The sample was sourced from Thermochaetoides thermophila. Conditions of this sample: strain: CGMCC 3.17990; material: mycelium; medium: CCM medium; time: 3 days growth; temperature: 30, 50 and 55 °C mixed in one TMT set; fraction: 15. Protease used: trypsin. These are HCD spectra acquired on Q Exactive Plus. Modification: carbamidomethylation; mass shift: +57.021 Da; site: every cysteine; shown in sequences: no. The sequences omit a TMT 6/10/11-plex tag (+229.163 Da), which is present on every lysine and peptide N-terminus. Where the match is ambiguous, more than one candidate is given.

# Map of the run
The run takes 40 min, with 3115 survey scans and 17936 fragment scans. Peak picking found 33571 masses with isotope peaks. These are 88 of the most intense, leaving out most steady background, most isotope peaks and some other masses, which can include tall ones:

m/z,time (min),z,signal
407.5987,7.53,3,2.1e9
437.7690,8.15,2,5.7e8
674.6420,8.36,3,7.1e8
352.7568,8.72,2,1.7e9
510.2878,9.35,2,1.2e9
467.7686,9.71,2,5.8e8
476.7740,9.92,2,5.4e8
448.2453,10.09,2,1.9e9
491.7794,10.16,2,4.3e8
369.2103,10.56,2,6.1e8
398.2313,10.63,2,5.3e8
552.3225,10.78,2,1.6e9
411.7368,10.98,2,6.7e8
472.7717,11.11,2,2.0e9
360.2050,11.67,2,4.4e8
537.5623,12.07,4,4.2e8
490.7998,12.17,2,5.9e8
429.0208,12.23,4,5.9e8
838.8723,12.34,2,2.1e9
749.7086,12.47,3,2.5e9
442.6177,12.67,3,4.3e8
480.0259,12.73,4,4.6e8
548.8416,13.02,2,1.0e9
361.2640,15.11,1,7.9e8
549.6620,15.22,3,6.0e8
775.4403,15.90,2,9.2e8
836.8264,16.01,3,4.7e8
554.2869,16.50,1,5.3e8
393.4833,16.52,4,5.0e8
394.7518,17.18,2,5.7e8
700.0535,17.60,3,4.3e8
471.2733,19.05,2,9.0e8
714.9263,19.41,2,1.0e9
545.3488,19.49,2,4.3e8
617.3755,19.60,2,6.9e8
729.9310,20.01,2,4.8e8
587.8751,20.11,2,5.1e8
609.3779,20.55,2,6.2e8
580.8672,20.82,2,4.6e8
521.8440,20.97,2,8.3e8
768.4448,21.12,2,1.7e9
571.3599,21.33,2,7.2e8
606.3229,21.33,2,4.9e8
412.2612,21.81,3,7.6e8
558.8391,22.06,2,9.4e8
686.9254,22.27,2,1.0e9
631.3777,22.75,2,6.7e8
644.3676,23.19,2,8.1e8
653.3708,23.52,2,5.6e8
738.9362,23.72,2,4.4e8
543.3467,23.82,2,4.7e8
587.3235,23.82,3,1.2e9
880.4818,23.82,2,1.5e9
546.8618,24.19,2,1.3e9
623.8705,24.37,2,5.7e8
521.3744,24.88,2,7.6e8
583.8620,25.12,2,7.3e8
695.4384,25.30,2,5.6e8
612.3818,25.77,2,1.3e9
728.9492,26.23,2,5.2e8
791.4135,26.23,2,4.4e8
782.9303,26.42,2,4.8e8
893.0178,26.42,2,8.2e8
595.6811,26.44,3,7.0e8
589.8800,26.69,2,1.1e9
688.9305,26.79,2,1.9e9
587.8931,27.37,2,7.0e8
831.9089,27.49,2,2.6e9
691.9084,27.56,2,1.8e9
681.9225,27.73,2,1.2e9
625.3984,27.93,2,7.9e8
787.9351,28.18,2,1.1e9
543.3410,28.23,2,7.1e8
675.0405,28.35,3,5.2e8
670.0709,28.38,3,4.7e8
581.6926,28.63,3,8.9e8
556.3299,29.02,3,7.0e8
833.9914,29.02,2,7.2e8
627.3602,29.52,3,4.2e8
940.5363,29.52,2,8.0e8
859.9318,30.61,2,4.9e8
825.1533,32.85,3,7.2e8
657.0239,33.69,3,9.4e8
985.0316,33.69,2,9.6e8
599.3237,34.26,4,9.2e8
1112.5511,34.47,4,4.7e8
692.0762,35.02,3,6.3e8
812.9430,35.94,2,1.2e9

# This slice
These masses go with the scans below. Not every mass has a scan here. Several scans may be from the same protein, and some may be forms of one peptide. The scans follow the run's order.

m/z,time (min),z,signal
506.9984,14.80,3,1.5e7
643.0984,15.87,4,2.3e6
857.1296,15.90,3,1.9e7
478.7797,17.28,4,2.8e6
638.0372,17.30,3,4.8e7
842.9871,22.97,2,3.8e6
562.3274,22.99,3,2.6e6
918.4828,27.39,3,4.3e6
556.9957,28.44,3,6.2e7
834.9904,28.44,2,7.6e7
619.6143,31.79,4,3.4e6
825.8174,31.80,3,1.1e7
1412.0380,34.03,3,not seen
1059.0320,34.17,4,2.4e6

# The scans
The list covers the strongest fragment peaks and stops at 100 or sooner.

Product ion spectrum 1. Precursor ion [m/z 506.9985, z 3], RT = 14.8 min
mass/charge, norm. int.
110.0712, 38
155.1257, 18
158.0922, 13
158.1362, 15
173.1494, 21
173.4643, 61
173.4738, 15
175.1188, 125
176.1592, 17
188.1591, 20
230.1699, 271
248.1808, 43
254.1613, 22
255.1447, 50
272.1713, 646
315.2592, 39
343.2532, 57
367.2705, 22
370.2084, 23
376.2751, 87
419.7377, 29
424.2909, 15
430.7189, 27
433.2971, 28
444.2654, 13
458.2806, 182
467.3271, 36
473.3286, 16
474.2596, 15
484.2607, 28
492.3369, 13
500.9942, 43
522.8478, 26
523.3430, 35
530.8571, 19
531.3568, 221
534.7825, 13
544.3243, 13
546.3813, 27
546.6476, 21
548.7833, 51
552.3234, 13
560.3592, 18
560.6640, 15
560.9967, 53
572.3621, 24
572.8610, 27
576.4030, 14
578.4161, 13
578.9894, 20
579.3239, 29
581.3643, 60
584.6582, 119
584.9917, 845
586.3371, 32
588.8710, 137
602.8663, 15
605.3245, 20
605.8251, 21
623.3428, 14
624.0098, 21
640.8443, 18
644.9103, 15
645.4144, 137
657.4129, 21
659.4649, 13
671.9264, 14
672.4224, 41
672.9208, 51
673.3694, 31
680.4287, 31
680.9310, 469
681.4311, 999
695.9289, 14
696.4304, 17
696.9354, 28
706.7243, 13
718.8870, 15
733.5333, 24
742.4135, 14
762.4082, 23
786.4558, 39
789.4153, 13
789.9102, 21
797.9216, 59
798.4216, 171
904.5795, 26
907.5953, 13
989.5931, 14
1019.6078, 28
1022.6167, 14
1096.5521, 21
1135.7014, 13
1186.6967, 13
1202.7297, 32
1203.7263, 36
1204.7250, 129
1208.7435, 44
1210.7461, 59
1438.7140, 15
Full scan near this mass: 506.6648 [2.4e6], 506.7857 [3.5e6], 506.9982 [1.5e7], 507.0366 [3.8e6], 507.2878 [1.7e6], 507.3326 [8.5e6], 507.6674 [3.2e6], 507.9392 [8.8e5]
Peak assignments: y(1) (376.2751), y(2) (733.5333), y(2)++ (367.2705), y(4)++ (467.3271), y(5)++ (531.3568), y(6)++ (588.8710), b(1) (343.2532), b(2) (458.2806), b(3) (586.3371), b(4) (673.3694), b(5) (786.4558), b(6)++ (572.3621), y(5)-NH3++ (522.8478), a(1) (315.2592), precursor-H2O+++ (500.9942), whole tag (230.1699), b(6)++ isotope (572.8610)
Match: IDQSIKK, 90%

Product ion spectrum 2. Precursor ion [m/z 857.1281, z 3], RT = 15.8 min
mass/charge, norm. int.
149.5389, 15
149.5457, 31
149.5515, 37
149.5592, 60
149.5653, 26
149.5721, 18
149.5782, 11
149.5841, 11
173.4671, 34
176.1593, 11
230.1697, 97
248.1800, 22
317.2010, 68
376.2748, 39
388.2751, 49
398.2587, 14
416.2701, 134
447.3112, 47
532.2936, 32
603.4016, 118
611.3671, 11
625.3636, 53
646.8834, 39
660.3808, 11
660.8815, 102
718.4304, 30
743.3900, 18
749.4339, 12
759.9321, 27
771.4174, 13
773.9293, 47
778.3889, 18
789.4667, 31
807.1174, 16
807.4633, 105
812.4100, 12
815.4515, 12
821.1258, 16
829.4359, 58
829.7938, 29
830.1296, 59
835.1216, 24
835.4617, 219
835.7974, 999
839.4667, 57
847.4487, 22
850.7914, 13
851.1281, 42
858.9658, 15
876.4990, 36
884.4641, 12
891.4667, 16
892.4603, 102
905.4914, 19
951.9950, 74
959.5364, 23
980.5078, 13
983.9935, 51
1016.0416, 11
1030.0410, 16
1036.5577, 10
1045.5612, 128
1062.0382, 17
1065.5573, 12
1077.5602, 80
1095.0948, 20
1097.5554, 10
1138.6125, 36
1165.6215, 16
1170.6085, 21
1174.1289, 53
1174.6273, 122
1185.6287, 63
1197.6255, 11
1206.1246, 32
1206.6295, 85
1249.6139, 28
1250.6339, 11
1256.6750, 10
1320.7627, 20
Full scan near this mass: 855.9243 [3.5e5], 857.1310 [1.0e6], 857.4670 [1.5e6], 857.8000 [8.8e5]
Peak assignments: y(1) (376.2748), y(2) (447.3112), y(4) (603.4016), y(5) (718.4304), y(6) (789.4667), y(7) (876.4990), y(12)++ (839.4667), y(16)++ (1077.5602), b(1) (317.2010), b(2) (416.2701), b(6) (892.4603), b(7)++ (625.3636), b(8) (1320.7627), b(8)++ (660.8815), b(10)++ (773.9293), b(11)++ (847.4487), b(14)++ (983.9935), b(16)++ (1062.0382), b(17)++ (1097.5554), y(8)-CH4SO (959.5364), y(10)-CH4SO (1185.6287), y(11)-CH4SO (1256.6750), y(12)-CH4SO++ (807.4633), y(16)-CH4SO++ (1045.5612), b(2)-H2O (398.2587), a(2) (388.2751), precursor-CH4SO+++ (835.7974), precursor-H2O+++ (851.1281), int PTYDKA (905.4914), whole tag (230.1697)
Match: SVPTYDKAPEM(ox)SADGVAK, 99%

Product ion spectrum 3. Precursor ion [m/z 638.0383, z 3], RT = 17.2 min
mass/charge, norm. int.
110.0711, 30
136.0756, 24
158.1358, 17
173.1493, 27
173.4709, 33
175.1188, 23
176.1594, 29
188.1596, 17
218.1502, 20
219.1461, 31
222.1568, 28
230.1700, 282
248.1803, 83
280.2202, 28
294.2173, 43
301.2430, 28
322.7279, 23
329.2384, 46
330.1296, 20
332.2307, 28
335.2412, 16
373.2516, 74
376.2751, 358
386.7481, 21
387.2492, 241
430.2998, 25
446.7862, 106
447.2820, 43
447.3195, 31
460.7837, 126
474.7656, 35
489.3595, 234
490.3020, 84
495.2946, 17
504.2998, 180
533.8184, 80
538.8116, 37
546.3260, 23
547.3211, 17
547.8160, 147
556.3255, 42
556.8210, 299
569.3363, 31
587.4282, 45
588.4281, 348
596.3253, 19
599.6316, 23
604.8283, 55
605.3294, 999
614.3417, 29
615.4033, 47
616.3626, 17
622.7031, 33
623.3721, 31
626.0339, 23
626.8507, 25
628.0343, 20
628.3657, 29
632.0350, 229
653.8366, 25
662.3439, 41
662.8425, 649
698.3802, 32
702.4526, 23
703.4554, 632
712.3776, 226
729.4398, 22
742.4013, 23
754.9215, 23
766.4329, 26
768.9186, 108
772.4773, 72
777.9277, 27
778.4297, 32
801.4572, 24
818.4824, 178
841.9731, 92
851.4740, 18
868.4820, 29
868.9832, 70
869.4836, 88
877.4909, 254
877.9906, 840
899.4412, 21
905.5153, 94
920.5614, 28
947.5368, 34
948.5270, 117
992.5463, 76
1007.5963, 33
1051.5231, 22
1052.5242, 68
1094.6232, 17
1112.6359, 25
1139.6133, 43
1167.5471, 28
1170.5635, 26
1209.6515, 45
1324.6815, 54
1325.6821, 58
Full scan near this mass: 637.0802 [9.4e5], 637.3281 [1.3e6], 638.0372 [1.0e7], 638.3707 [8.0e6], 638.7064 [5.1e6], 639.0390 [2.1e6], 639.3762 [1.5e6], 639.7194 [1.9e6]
Peak assignments: y(1) (376.2751), y(2) (489.3595), y(3) (588.4281), y(4) (703.4554), y(5) (818.4824), y(6) (905.5153), y(7) (992.5463), y(8) (1139.6133), y(10) (1325.6821), b(1) (587.4282), b(1)++ (294.2173), b(2)++ (322.7279), b(3)++ (387.2492), b(4) (920.5614), b(4)++ (460.7837), b(5) (1007.5963), b(5)++ (504.2998), b(6) (1094.6232), b(6)++ (547.8160), b(7) (1209.6515), b(7)++ (605.3294), b(8) (1324.6815), b(8)++ (662.8425), b(9)++ (712.3776), b(10)++ (768.9186), y(5)-NH3 (801.4572), b(5)-H2O++ (495.2946), b(6)-H2O++ (538.8116), b(7)-H2O++ (596.3253), b(8)-H2O++ (653.8366), precursor-H2O+++ (632.0350), int N(deam)DV (330.1296), whole tag (230.1700)
Match: KGEFSSN(deam)DVIK, 99%

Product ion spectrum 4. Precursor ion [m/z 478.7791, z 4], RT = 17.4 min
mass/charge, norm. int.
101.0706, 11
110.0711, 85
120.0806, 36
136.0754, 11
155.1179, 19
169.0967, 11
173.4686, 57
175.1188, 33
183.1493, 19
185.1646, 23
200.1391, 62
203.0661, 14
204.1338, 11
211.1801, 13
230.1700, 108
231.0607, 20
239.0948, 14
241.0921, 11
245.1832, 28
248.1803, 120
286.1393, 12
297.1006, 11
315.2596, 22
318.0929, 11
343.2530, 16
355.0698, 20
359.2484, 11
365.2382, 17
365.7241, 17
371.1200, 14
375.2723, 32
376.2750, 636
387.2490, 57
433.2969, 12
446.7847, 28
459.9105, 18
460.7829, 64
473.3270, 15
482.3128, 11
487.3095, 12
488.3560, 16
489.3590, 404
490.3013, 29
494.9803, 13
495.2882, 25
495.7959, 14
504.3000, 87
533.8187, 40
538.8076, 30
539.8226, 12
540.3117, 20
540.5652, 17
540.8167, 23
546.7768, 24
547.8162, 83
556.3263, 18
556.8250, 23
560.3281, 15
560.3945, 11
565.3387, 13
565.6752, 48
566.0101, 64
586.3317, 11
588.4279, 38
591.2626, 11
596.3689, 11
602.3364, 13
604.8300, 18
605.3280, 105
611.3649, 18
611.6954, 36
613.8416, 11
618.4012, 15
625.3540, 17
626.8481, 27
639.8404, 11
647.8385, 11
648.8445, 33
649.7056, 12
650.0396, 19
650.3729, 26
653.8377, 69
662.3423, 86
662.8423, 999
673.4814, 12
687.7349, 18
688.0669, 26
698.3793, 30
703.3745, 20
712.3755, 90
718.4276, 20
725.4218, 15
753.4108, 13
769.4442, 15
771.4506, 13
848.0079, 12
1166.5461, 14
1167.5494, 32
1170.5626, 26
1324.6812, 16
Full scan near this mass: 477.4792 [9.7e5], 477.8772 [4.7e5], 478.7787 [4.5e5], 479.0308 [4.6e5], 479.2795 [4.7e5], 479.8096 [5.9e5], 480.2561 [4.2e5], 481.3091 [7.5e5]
The same neutral mass as scan 3, at another charge and at about the same time. Shared peaks include that scan's b(6)++, b(7)++, b(8), b(8)++, b(9)++, y(1), y(2) and y(3).
Peak assignments: y(1) (376.2750), y(2) (489.3590), y(2)++ (245.1832), y(3) (588.4279), b(3)++ (387.2490), b(4)++ (460.7829), b(5)++ (504.3000), b(6)++ (547.8162), b(7)++ (605.3280), b(8) (1324.6812), b(8)++ (662.8423), b(9)++ (712.3755), y(1)-NH3 (359.2484), b(6)-H2O++ (538.8076), b(8)-H2O++ (653.8377), b(9)-H2O++ (703.3745), int SN(deam) (203.0661), int N(deam)D (231.0607), int SN(deam)D (318.0929), immonium F (120.0806), whole tag (230.1700)
Match: KGEFSSN(deam)DVIK, 98%

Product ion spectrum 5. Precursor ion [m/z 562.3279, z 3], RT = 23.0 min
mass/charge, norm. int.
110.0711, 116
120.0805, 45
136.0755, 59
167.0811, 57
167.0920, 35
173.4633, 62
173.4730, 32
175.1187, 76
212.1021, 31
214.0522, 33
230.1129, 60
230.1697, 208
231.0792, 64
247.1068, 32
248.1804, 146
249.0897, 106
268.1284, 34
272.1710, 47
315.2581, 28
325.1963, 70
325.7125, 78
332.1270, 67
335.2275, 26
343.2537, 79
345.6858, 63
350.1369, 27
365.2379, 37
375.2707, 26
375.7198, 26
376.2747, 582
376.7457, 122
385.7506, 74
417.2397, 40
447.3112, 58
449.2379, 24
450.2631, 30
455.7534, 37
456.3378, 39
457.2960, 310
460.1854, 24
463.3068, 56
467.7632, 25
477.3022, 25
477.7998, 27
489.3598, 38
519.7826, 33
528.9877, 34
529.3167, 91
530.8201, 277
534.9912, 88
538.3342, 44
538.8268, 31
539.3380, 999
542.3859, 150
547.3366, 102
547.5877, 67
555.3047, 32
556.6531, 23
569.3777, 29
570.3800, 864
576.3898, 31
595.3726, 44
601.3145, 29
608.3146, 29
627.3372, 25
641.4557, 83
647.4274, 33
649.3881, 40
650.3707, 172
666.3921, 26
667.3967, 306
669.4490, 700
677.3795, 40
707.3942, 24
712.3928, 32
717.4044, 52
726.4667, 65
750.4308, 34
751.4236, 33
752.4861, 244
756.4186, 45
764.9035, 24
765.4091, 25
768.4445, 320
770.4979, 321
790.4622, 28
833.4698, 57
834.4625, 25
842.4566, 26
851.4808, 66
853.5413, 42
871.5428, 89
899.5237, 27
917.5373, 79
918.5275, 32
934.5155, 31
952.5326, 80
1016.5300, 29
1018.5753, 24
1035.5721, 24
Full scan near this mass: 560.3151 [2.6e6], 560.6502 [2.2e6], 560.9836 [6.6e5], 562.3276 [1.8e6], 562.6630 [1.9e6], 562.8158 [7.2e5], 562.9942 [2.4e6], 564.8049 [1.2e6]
Peak assignments: y(1) (376.2747), y(2) (539.3380), y(3) (667.3967), y(4) (768.4445), y(6) (1016.5300), b(1) (343.2537), b(2) (457.2960), b(3) (570.3800), b(4) (669.4490), b(5) (770.4979), b(6) (917.5373), b(7) (1018.5753), y(3)-H2O (649.3881), y(3)-NH3 (650.3707), y(4)-H2O (750.4308), y(4)-NH3 (751.4236), y(4)-H2O++ (375.7198), y(5)-CH4SO (851.4808), y(5)-H2O++ (449.2379), y(6)-CH4SO (952.5326), b(5)-H2O (752.4861), b(6)-H2O (899.5237), a(1) (315.2581), a(3) (542.3859), a(4) (641.4557), precursor-NH3+++ (556.6531), int TQ-H2O (212.1021), int TQ (230.1129), int TM(ox)-H2O (231.0792), int TM(ox) (249.0897), int TM(ox)T-H2O (332.1270), int TM(ox)T (350.1369), immonium Y (136.0755), whole tag (230.1697)
Match: INLVTM(ox)TQYK, 99%

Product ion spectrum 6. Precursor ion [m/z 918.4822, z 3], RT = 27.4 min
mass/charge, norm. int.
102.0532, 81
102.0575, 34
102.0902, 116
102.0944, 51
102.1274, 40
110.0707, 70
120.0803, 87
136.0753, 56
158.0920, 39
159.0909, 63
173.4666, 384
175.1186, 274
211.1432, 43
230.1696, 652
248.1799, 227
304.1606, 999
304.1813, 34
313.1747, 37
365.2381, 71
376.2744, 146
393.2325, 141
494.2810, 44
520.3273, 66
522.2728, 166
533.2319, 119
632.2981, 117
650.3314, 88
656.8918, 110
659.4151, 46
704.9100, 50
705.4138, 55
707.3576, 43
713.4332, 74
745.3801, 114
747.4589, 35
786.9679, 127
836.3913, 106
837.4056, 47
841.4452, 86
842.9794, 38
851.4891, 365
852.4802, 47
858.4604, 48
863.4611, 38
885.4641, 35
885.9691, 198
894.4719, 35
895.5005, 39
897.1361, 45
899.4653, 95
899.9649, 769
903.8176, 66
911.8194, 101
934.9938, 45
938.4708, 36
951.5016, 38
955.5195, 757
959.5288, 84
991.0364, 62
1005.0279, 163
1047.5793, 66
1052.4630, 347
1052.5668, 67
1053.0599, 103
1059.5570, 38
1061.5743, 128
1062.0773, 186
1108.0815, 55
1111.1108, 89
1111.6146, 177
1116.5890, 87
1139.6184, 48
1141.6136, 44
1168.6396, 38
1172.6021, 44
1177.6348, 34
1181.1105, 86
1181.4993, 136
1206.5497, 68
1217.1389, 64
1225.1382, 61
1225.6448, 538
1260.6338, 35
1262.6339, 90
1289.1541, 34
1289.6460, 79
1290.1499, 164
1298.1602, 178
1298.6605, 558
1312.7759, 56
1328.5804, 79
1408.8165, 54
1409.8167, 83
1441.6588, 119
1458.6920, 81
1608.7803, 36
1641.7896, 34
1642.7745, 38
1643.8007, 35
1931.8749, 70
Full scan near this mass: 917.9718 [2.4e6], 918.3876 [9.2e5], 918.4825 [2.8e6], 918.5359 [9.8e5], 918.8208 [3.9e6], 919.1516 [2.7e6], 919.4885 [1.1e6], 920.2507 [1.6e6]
Peak assignments: y(1) (175.1186), y(2) (304.1606), y(5) (533.2319), y(6) (632.2981), y(7) (745.3801), y(8) (858.4604), y(9) (955.5195), y(10) (1312.7759), y(10)++ (656.8918), y(11)++ (713.4332), y(12)++ (786.9679), y(13)++ (851.4891), y(15)++ (959.5288), y(17)++ (1052.5668), y(18)++ (1116.5890), y(19)++ (1181.1105), b(1) (393.2325), b(2) (522.2728), b(3) (650.3314), b(4) (707.3576), b(5) (836.3913), b(7) (1052.4630), b(8) (1181.4993), b(9) (1328.5804), b(10) (1441.6588), b(11)++ (899.9649), b(13)++ (1005.0279), b(14)++ (1061.5743), b(15)++ (1111.1108), b(16)++ (1139.6184), b(18)++ (1225.6448), b(19)++ (1290.1499), y(1)-NH3 (158.0920), y(8)-NH3 (841.4452), y(11)-NH3 (1408.8165), y(11)-NH3++ (704.9100), y(13)-NH3++ (842.9794), y(18)-NH3++ (1108.0815), y(19)-NH3++ (1172.6021), b(14)-NH3++ (1053.0599), b(18)-NH3++ (1217.1389), a(1) (365.2381), a(2) (494.2810), int PI (211.1432), int EFLK (747.4589), immonium E (102.0532), immonium F (120.0803), immonium Y (136.0753), whole tag (230.1696), y(11)-NH3++ isotope (705.4138), b(14)++ isotope (1062.0773), b(15)++ isotope (1111.6146), y(11)-NH3 isotope (1409.8167)
Match: YEQGETDEFLKPIIVGGDER, 99%

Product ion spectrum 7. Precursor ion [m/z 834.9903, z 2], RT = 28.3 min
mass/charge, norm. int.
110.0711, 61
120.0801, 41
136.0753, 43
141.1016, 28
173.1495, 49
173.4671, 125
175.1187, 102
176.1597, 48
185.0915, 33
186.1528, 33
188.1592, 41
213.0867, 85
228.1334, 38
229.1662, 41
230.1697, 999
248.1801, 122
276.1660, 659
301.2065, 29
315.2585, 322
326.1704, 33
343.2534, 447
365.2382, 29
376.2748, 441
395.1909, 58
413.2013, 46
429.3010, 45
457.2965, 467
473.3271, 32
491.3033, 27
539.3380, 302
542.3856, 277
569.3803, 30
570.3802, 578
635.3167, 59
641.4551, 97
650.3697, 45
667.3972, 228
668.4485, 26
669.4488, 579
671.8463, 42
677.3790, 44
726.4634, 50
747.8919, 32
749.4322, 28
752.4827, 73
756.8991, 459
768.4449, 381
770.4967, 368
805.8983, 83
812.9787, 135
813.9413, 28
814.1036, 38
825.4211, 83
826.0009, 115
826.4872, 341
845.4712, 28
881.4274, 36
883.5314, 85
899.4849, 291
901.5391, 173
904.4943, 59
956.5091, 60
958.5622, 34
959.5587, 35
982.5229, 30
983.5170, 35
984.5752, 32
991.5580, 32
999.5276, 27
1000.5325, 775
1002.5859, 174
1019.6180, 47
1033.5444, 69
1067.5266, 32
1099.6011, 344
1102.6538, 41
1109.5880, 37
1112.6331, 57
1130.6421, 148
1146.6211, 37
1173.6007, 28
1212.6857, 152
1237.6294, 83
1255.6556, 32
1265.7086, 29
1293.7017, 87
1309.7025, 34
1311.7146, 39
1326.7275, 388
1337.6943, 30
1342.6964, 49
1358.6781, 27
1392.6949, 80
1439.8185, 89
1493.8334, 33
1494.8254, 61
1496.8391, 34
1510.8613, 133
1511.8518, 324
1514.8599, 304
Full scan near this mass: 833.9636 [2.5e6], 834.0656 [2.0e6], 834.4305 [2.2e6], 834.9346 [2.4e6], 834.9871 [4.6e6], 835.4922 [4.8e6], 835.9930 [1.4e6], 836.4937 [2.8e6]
Relative to scan 5, this peptide measures about 16.00 Da lighter. The peaks in common include that scan's b(2), b(3), b(4), b(5), y(1), y(2), y(3) and y(4). Moved by the same mass: that scan's b(6) to 901.5391, b(7) to 1002.5859, y(6) to 1000.5325.
Peak assignments: y(1) (376.2748), y(2) (539.3380), y(3) (667.3972), y(4) (768.4449), y(5) (899.4849), y(6) (1000.5325), y(7) (1099.6011), y(8) (1212.6857), y(9) (1326.7275), b(1) (343.2534), b(2) (457.2965), b(3) (570.3802), b(4) (669.4488), b(5) (770.4967), b(6) (901.5391), b(7) (1002.5859), b(8) (1130.6421), b(9) (1293.7017), y(3)-NH3 (650.3697), y(6)-H2O (982.5229), y(9)-NH3 (1309.7025), b(5)-H2O (752.4827), b(6)-H2O (883.5314), b(7)-H2O (984.5752), b(8)-H2O (1112.6331), a(1) (315.2585), a(2) (429.3010), a(3) (542.3856), a(4) (641.4551), a(8) (1102.6538), a(9) (1265.7086), int NL (228.1334), immonium Y (136.0753), whole tag (230.1697)
Match: INLVTMTQYK, 99%

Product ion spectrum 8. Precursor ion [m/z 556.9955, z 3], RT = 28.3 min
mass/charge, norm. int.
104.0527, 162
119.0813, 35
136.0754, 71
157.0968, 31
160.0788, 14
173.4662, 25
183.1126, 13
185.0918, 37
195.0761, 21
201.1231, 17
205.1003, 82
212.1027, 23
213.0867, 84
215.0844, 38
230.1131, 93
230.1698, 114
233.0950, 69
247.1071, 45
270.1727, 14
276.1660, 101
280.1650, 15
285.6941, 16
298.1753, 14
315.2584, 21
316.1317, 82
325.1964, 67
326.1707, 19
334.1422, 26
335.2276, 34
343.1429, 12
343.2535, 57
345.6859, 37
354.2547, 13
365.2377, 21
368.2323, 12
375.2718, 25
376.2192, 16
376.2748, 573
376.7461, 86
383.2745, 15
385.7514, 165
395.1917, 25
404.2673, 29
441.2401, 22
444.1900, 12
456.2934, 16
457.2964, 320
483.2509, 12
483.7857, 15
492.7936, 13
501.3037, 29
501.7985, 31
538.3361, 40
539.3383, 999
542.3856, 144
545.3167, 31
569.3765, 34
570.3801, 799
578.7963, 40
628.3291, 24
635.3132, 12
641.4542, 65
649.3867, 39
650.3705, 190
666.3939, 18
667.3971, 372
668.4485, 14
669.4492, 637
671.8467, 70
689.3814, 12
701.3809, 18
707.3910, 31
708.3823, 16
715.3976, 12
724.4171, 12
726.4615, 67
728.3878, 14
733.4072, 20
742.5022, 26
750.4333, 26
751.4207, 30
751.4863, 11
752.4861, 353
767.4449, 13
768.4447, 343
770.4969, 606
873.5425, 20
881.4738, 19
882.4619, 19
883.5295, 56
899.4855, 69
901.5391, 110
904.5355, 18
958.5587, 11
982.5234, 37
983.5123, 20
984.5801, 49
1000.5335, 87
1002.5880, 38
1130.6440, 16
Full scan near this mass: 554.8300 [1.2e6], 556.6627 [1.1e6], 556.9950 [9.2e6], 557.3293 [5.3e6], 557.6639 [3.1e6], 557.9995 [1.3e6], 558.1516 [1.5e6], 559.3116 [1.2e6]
The same neutral mass as scan 7, at another charge and at about the same time. The peaks in common include that scan's b(7), b(8), y(1), y(2), y(3), y(4), y(5) and y(6).
Peak assignments: y(1) (376.2748), y(2) (539.3383), y(2)++ (270.1727), y(3) (667.3971), y(4) (768.4447), y(5) (899.4855), y(6) (1000.5335), b(1) (343.2535), b(2) (457.2964), b(3) (570.3801), b(4) (669.4492), b(5) (770.4969), b(6) (901.5391), b(7) (1002.5880), b(8) (1130.6440), y(3)-H2O (649.3867), y(3)-NH3 (650.3705), y(4)-H2O (750.4333), y(4)-NH3 (751.4207), y(5)-H2O (881.4738), y(5)-NH3 (882.4619), y(5)-H2O++ (441.2401), y(6)-H2O (982.5234), y(6)-NH3 (983.5123), b(5)-H2O (752.4861), b(6)-H2O (883.5295), b(7)-H2O (984.5801), a(1) (315.2584), a(3) (542.3856), a(4) (641.4542), a(5) (742.5022), a(6) (873.5425), int VT-H2O (183.1126), int VT (201.1231), int TM-CO (205.1003), int TQ-H2O (212.1027), int TM-H2O (215.0844), int TQ (230.1131), int TM (233.0950), int TMT-H2O (316.1317), int TMT (334.1422), immonium M (104.0527), immonium Y (136.0754), whole tag (230.1698)
Match: INLVTMTQYK, 99%

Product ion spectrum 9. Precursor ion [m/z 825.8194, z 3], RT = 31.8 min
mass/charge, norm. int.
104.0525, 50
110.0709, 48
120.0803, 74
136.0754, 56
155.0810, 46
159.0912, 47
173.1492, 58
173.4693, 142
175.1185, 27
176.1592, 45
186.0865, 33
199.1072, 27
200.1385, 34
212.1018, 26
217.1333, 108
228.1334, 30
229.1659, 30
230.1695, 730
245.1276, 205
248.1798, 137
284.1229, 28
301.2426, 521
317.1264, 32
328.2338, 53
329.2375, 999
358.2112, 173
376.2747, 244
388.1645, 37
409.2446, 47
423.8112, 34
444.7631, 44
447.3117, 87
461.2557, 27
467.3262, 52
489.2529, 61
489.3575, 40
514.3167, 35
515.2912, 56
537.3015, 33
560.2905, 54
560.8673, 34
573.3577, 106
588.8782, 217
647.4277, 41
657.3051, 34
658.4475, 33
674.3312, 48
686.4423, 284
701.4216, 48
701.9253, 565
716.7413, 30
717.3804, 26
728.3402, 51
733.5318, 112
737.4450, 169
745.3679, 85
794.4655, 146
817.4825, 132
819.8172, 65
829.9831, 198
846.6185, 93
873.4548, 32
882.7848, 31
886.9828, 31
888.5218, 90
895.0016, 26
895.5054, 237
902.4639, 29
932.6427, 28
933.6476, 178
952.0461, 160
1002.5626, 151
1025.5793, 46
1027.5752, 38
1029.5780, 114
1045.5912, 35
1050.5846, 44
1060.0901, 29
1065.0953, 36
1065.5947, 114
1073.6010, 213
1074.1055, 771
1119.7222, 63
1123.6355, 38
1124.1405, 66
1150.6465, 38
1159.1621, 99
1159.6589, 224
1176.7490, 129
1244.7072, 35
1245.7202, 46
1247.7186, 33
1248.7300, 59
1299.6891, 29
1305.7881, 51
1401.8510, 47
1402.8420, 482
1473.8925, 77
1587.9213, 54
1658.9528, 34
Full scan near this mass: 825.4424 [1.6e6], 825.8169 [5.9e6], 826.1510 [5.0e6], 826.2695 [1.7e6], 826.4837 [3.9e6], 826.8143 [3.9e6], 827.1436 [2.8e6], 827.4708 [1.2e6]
Peak assignments: y(1) (376.2747), y(2) (733.5318), y(3) (846.6185), y(3)++ (423.8112), y(4) (933.6476), y(4)++ (467.3262), y(5) (1119.7222), y(6) (1176.7490), y(6)++ (588.8782), y(7) (1305.7881), y(8) (1402.8420), y(8)++ (701.9253), y(9) (1473.8925), y(9)++ (737.4450), y(10) (1587.9213), y(10)++ (794.4655), y(11) (1658.9528), y(11)++ (829.9831), y(12)++ (895.5054), y(13)++ (952.0461), y(14)++ (1025.5793), y(15)++ (1074.1055), b(1) (329.2375), b(3) (573.3577), b(4) (686.4423), b(5) (817.4825), b(6) (888.5218), b(7) (1002.5626), b(8) (1073.6010), b(10) (1299.6891), b(15)++ (1050.5846), y(12)-NH3++ (886.9828), y(15)-H2O++ (1065.0953), y(15)-NH3++ (1065.5947), a(1) (301.2426), a(4) (658.4475), precursor-H2O+++ (819.8172), int AN (186.0865), int PF-CO (217.1333), int PF (245.1276), int PEG (284.1229), int MAN (317.1264), int PFI (358.2112), int MANA (388.1645), int PFIM (489.2529), int PFIMA (560.2905), int PFIMAN (674.3312), immonium M (104.0525), immonium F (120.0803), immonium W (159.0912), whole tag (230.1695)
Match: VPFIMANAPEGWSLKK, 99%

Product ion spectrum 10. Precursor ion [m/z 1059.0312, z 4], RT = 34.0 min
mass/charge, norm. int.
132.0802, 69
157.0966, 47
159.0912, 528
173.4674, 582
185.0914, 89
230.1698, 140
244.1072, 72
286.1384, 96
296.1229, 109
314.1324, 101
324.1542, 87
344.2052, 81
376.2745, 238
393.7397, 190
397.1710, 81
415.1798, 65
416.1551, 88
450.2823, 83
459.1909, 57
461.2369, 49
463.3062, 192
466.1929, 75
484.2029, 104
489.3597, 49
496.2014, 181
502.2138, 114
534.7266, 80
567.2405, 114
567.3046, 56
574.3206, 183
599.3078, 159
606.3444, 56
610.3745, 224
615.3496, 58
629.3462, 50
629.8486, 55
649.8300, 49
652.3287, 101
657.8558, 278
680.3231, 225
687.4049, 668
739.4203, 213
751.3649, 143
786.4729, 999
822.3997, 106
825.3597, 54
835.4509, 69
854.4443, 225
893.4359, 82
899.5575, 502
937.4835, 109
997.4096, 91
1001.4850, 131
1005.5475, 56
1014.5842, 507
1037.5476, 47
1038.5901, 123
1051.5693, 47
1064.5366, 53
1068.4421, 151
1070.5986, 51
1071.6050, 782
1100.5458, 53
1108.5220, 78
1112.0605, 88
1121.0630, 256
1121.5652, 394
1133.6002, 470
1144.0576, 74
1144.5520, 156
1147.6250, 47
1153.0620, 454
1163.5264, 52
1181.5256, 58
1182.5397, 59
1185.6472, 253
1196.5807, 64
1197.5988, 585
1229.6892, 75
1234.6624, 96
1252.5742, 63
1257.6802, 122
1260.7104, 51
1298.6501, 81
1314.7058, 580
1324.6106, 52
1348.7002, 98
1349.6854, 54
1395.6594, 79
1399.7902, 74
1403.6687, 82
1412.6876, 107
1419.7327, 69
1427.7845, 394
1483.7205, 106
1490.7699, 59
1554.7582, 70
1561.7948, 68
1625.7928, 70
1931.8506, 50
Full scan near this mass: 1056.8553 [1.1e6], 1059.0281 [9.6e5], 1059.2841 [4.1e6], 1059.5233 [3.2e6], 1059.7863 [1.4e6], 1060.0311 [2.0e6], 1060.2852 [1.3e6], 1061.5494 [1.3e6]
Peak assignments: y(1) (376.2745), y(2) (463.3062), y(3) (610.3745), y(4) (739.4203), y(5) (854.4443), y(6) (1001.4850), y(7) (1100.5458), y(8) (1197.5988), y(8)++ (599.3078), y(9) (1298.6501), y(9)++ (649.8300), y(10) (1412.6876), y(11) (1483.7205), y(12) (1554.7582), y(13) (1625.7928), y(20)++ (1153.0620), y(21)++ (1196.5807), y(25)++ (1403.6687), b(2) (461.2369), b(3) (574.3206), b(4) (687.4049), b(5) (786.4729), b(6) (899.5575), b(7) (1014.5842), b(8) (1071.6050), b(9) (1257.6802), b(10) (1314.7058), b(11) (1427.7845), y(6)-CH4SO (937.4835), y(8)-CH4SO (1133.6002), y(8)-CH4SO++ (567.3046), y(10)-CH4SO (1348.7002), y(10)-NH3 (1395.6594), y(11)-CH4SO (1419.7327), y(12)-CH4SO (1490.7699), y(13)-CH4SO (1561.7948), y(20)-CH4SO++ (1121.0630), y(20)-H2O++ (1144.0576), y(20)-NH3++ (1144.5520), a(9) (1229.6892), a(11) (1399.7902), int PS-CO (157.0966), int PS (185.0914), int GW (244.1072), int IDG (286.1384), int PSE-H2O (296.1229), int PSE (314.1324), int PPE (324.1542), int PSET (415.1798), int DGWG (416.1551), int PVM(ox)D (459.1909), int PPEGD (496.2014), int PSETS (502.2138), int PPEGDA (567.2405), immonium W (159.0912), whole tag (230.1698), y(20)-CH4SO++ isotope (1121.5652)
Match: ACLIVIDGWGIPSETSPPEGDAIAAANTPVM(ox)DEFSK, 99%

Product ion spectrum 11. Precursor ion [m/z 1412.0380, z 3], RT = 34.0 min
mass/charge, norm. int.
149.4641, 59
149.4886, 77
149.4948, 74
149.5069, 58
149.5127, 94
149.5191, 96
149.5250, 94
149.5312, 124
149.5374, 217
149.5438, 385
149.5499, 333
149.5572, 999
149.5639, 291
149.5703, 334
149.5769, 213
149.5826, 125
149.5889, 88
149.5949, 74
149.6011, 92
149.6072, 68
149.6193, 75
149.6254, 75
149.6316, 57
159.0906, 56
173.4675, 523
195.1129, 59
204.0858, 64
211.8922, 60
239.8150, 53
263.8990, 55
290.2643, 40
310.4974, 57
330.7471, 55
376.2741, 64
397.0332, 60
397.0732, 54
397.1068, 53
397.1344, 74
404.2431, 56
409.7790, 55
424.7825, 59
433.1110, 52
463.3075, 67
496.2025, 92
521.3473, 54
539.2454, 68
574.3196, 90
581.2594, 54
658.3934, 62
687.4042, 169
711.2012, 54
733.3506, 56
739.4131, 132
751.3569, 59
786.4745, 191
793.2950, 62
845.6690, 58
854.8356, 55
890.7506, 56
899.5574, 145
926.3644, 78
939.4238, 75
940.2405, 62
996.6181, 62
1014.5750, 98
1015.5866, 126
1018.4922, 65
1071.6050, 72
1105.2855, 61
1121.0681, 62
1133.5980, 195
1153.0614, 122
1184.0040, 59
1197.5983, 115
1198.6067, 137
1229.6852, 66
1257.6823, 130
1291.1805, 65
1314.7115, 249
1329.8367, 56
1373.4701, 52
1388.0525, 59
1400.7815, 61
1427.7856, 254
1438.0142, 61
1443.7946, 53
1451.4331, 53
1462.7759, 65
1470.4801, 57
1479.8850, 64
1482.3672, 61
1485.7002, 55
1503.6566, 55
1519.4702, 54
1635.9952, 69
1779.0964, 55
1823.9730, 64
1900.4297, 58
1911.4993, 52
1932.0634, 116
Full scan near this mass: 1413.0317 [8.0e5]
Peak assignments: y(1) (376.2741), y(2) (463.3075), y(4) (739.4131), y(8) (1197.5983), y(20)++ (1153.0614), b(3) (574.3196), b(4) (687.4042), b(5) (786.4745), b(6) (899.5574), b(7) (1014.5750), b(8) (1071.6050), b(9) (1257.6823), b(10) (1314.7115), b(11) (1427.7856), y(8)-CH4SO (1133.5980), y(20)-CH4SO++ (1121.0681), a(9) (1229.6852), immonium W (159.0906), b(7) isotope (1015.5866), y(8) isotope (1198.6067)
Match: ACLIVIDGWGIPSETSPPEGDAIAAANTPVM(ox)DEFSK picked at isotope +1, 85%

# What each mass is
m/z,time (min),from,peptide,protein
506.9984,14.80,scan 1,IDQSIKK,"2,3-bisphosphoglycerate-independent phosphoglycerate mutase (G0S293)"
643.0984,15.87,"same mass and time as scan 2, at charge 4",SVPTYDKAPEM(ox)SADGVAK,"2,3-bisphosphoglycerate-independent phosphoglycerate mutase (G0S293)"
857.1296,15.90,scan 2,SVPTYDKAPEM(ox)SADGVAK,"2,3-bisphosphoglycerate-independent phosphoglycerate mutase (G0S293)"
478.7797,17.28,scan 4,KGEFSSN(deam)DVIK,"2,3-bisphosphoglycerate-independent phosphoglycerate mutase (G0S293)"
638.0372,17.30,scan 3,KGEFSSN(deam)DVIK,"2,3-bisphosphoglycerate-independent phosphoglycerate mutase (G0S293)"
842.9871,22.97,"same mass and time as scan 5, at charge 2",INLVTM(ox)TQYK,"2,3-bisphosphoglycerate-independent phosphoglycerate mutase (G0S293)"
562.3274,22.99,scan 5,INLVTM(ox)TQYK,"2,3-bisphosphoglycerate-independent phosphoglycerate mutase (G0S293)"
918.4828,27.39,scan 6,YEQGETDEFLKPIIVGGDER,"2,3-bisphosphoglycerate-independent phosphoglycerate mutase (G0S293)"
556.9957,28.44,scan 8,INLVTMTQYK,"2,3-bisphosphoglycerate-independent phosphoglycerate mutase (G0S293)"
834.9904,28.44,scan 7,INLVTMTQYK,"2,3-bisphosphoglycerate-independent phosphoglycerate mutase (G0S293)"
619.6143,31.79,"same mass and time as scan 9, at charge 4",VPFIMANAPEGWSLKK,"2,3-bisphosphoglycerate-independent phosphoglycerate mutase (G0S293)"
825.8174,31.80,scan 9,VPFIMANAPEGWSLKK,"2,3-bisphosphoglycerate-independent phosphoglycerate mutase (G0S293)"
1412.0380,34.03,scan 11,ACLIVIDGWGIPSETSPPEGDAIAAANTPVM(ox)DEFSK picked at isotope +1,"2,3-bisphosphoglycerate-independent phosphoglycerate mutase (G0S293)"
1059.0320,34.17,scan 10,ACLIVIDGWGIPSETSPPEGDAIAAANTPVM(ox)DEFSK,"2,3-bisphosphoglycerate-independent phosphoglycerate mutase (G0S293)"

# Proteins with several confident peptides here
- Scans 1, 2, 3, 4, 5, 6, 7, 8, 9, 10 and 11: 7 peptides of 2,3-bisphosphoglycerate-independent phosphoglycerate mutase (CTHT_0016420, G0S293, Chaetomium thermophilum). These scans cover residues 7-42, 87-103, 229-248, 289-298, 368-385 and 471-486 of its 519 residues.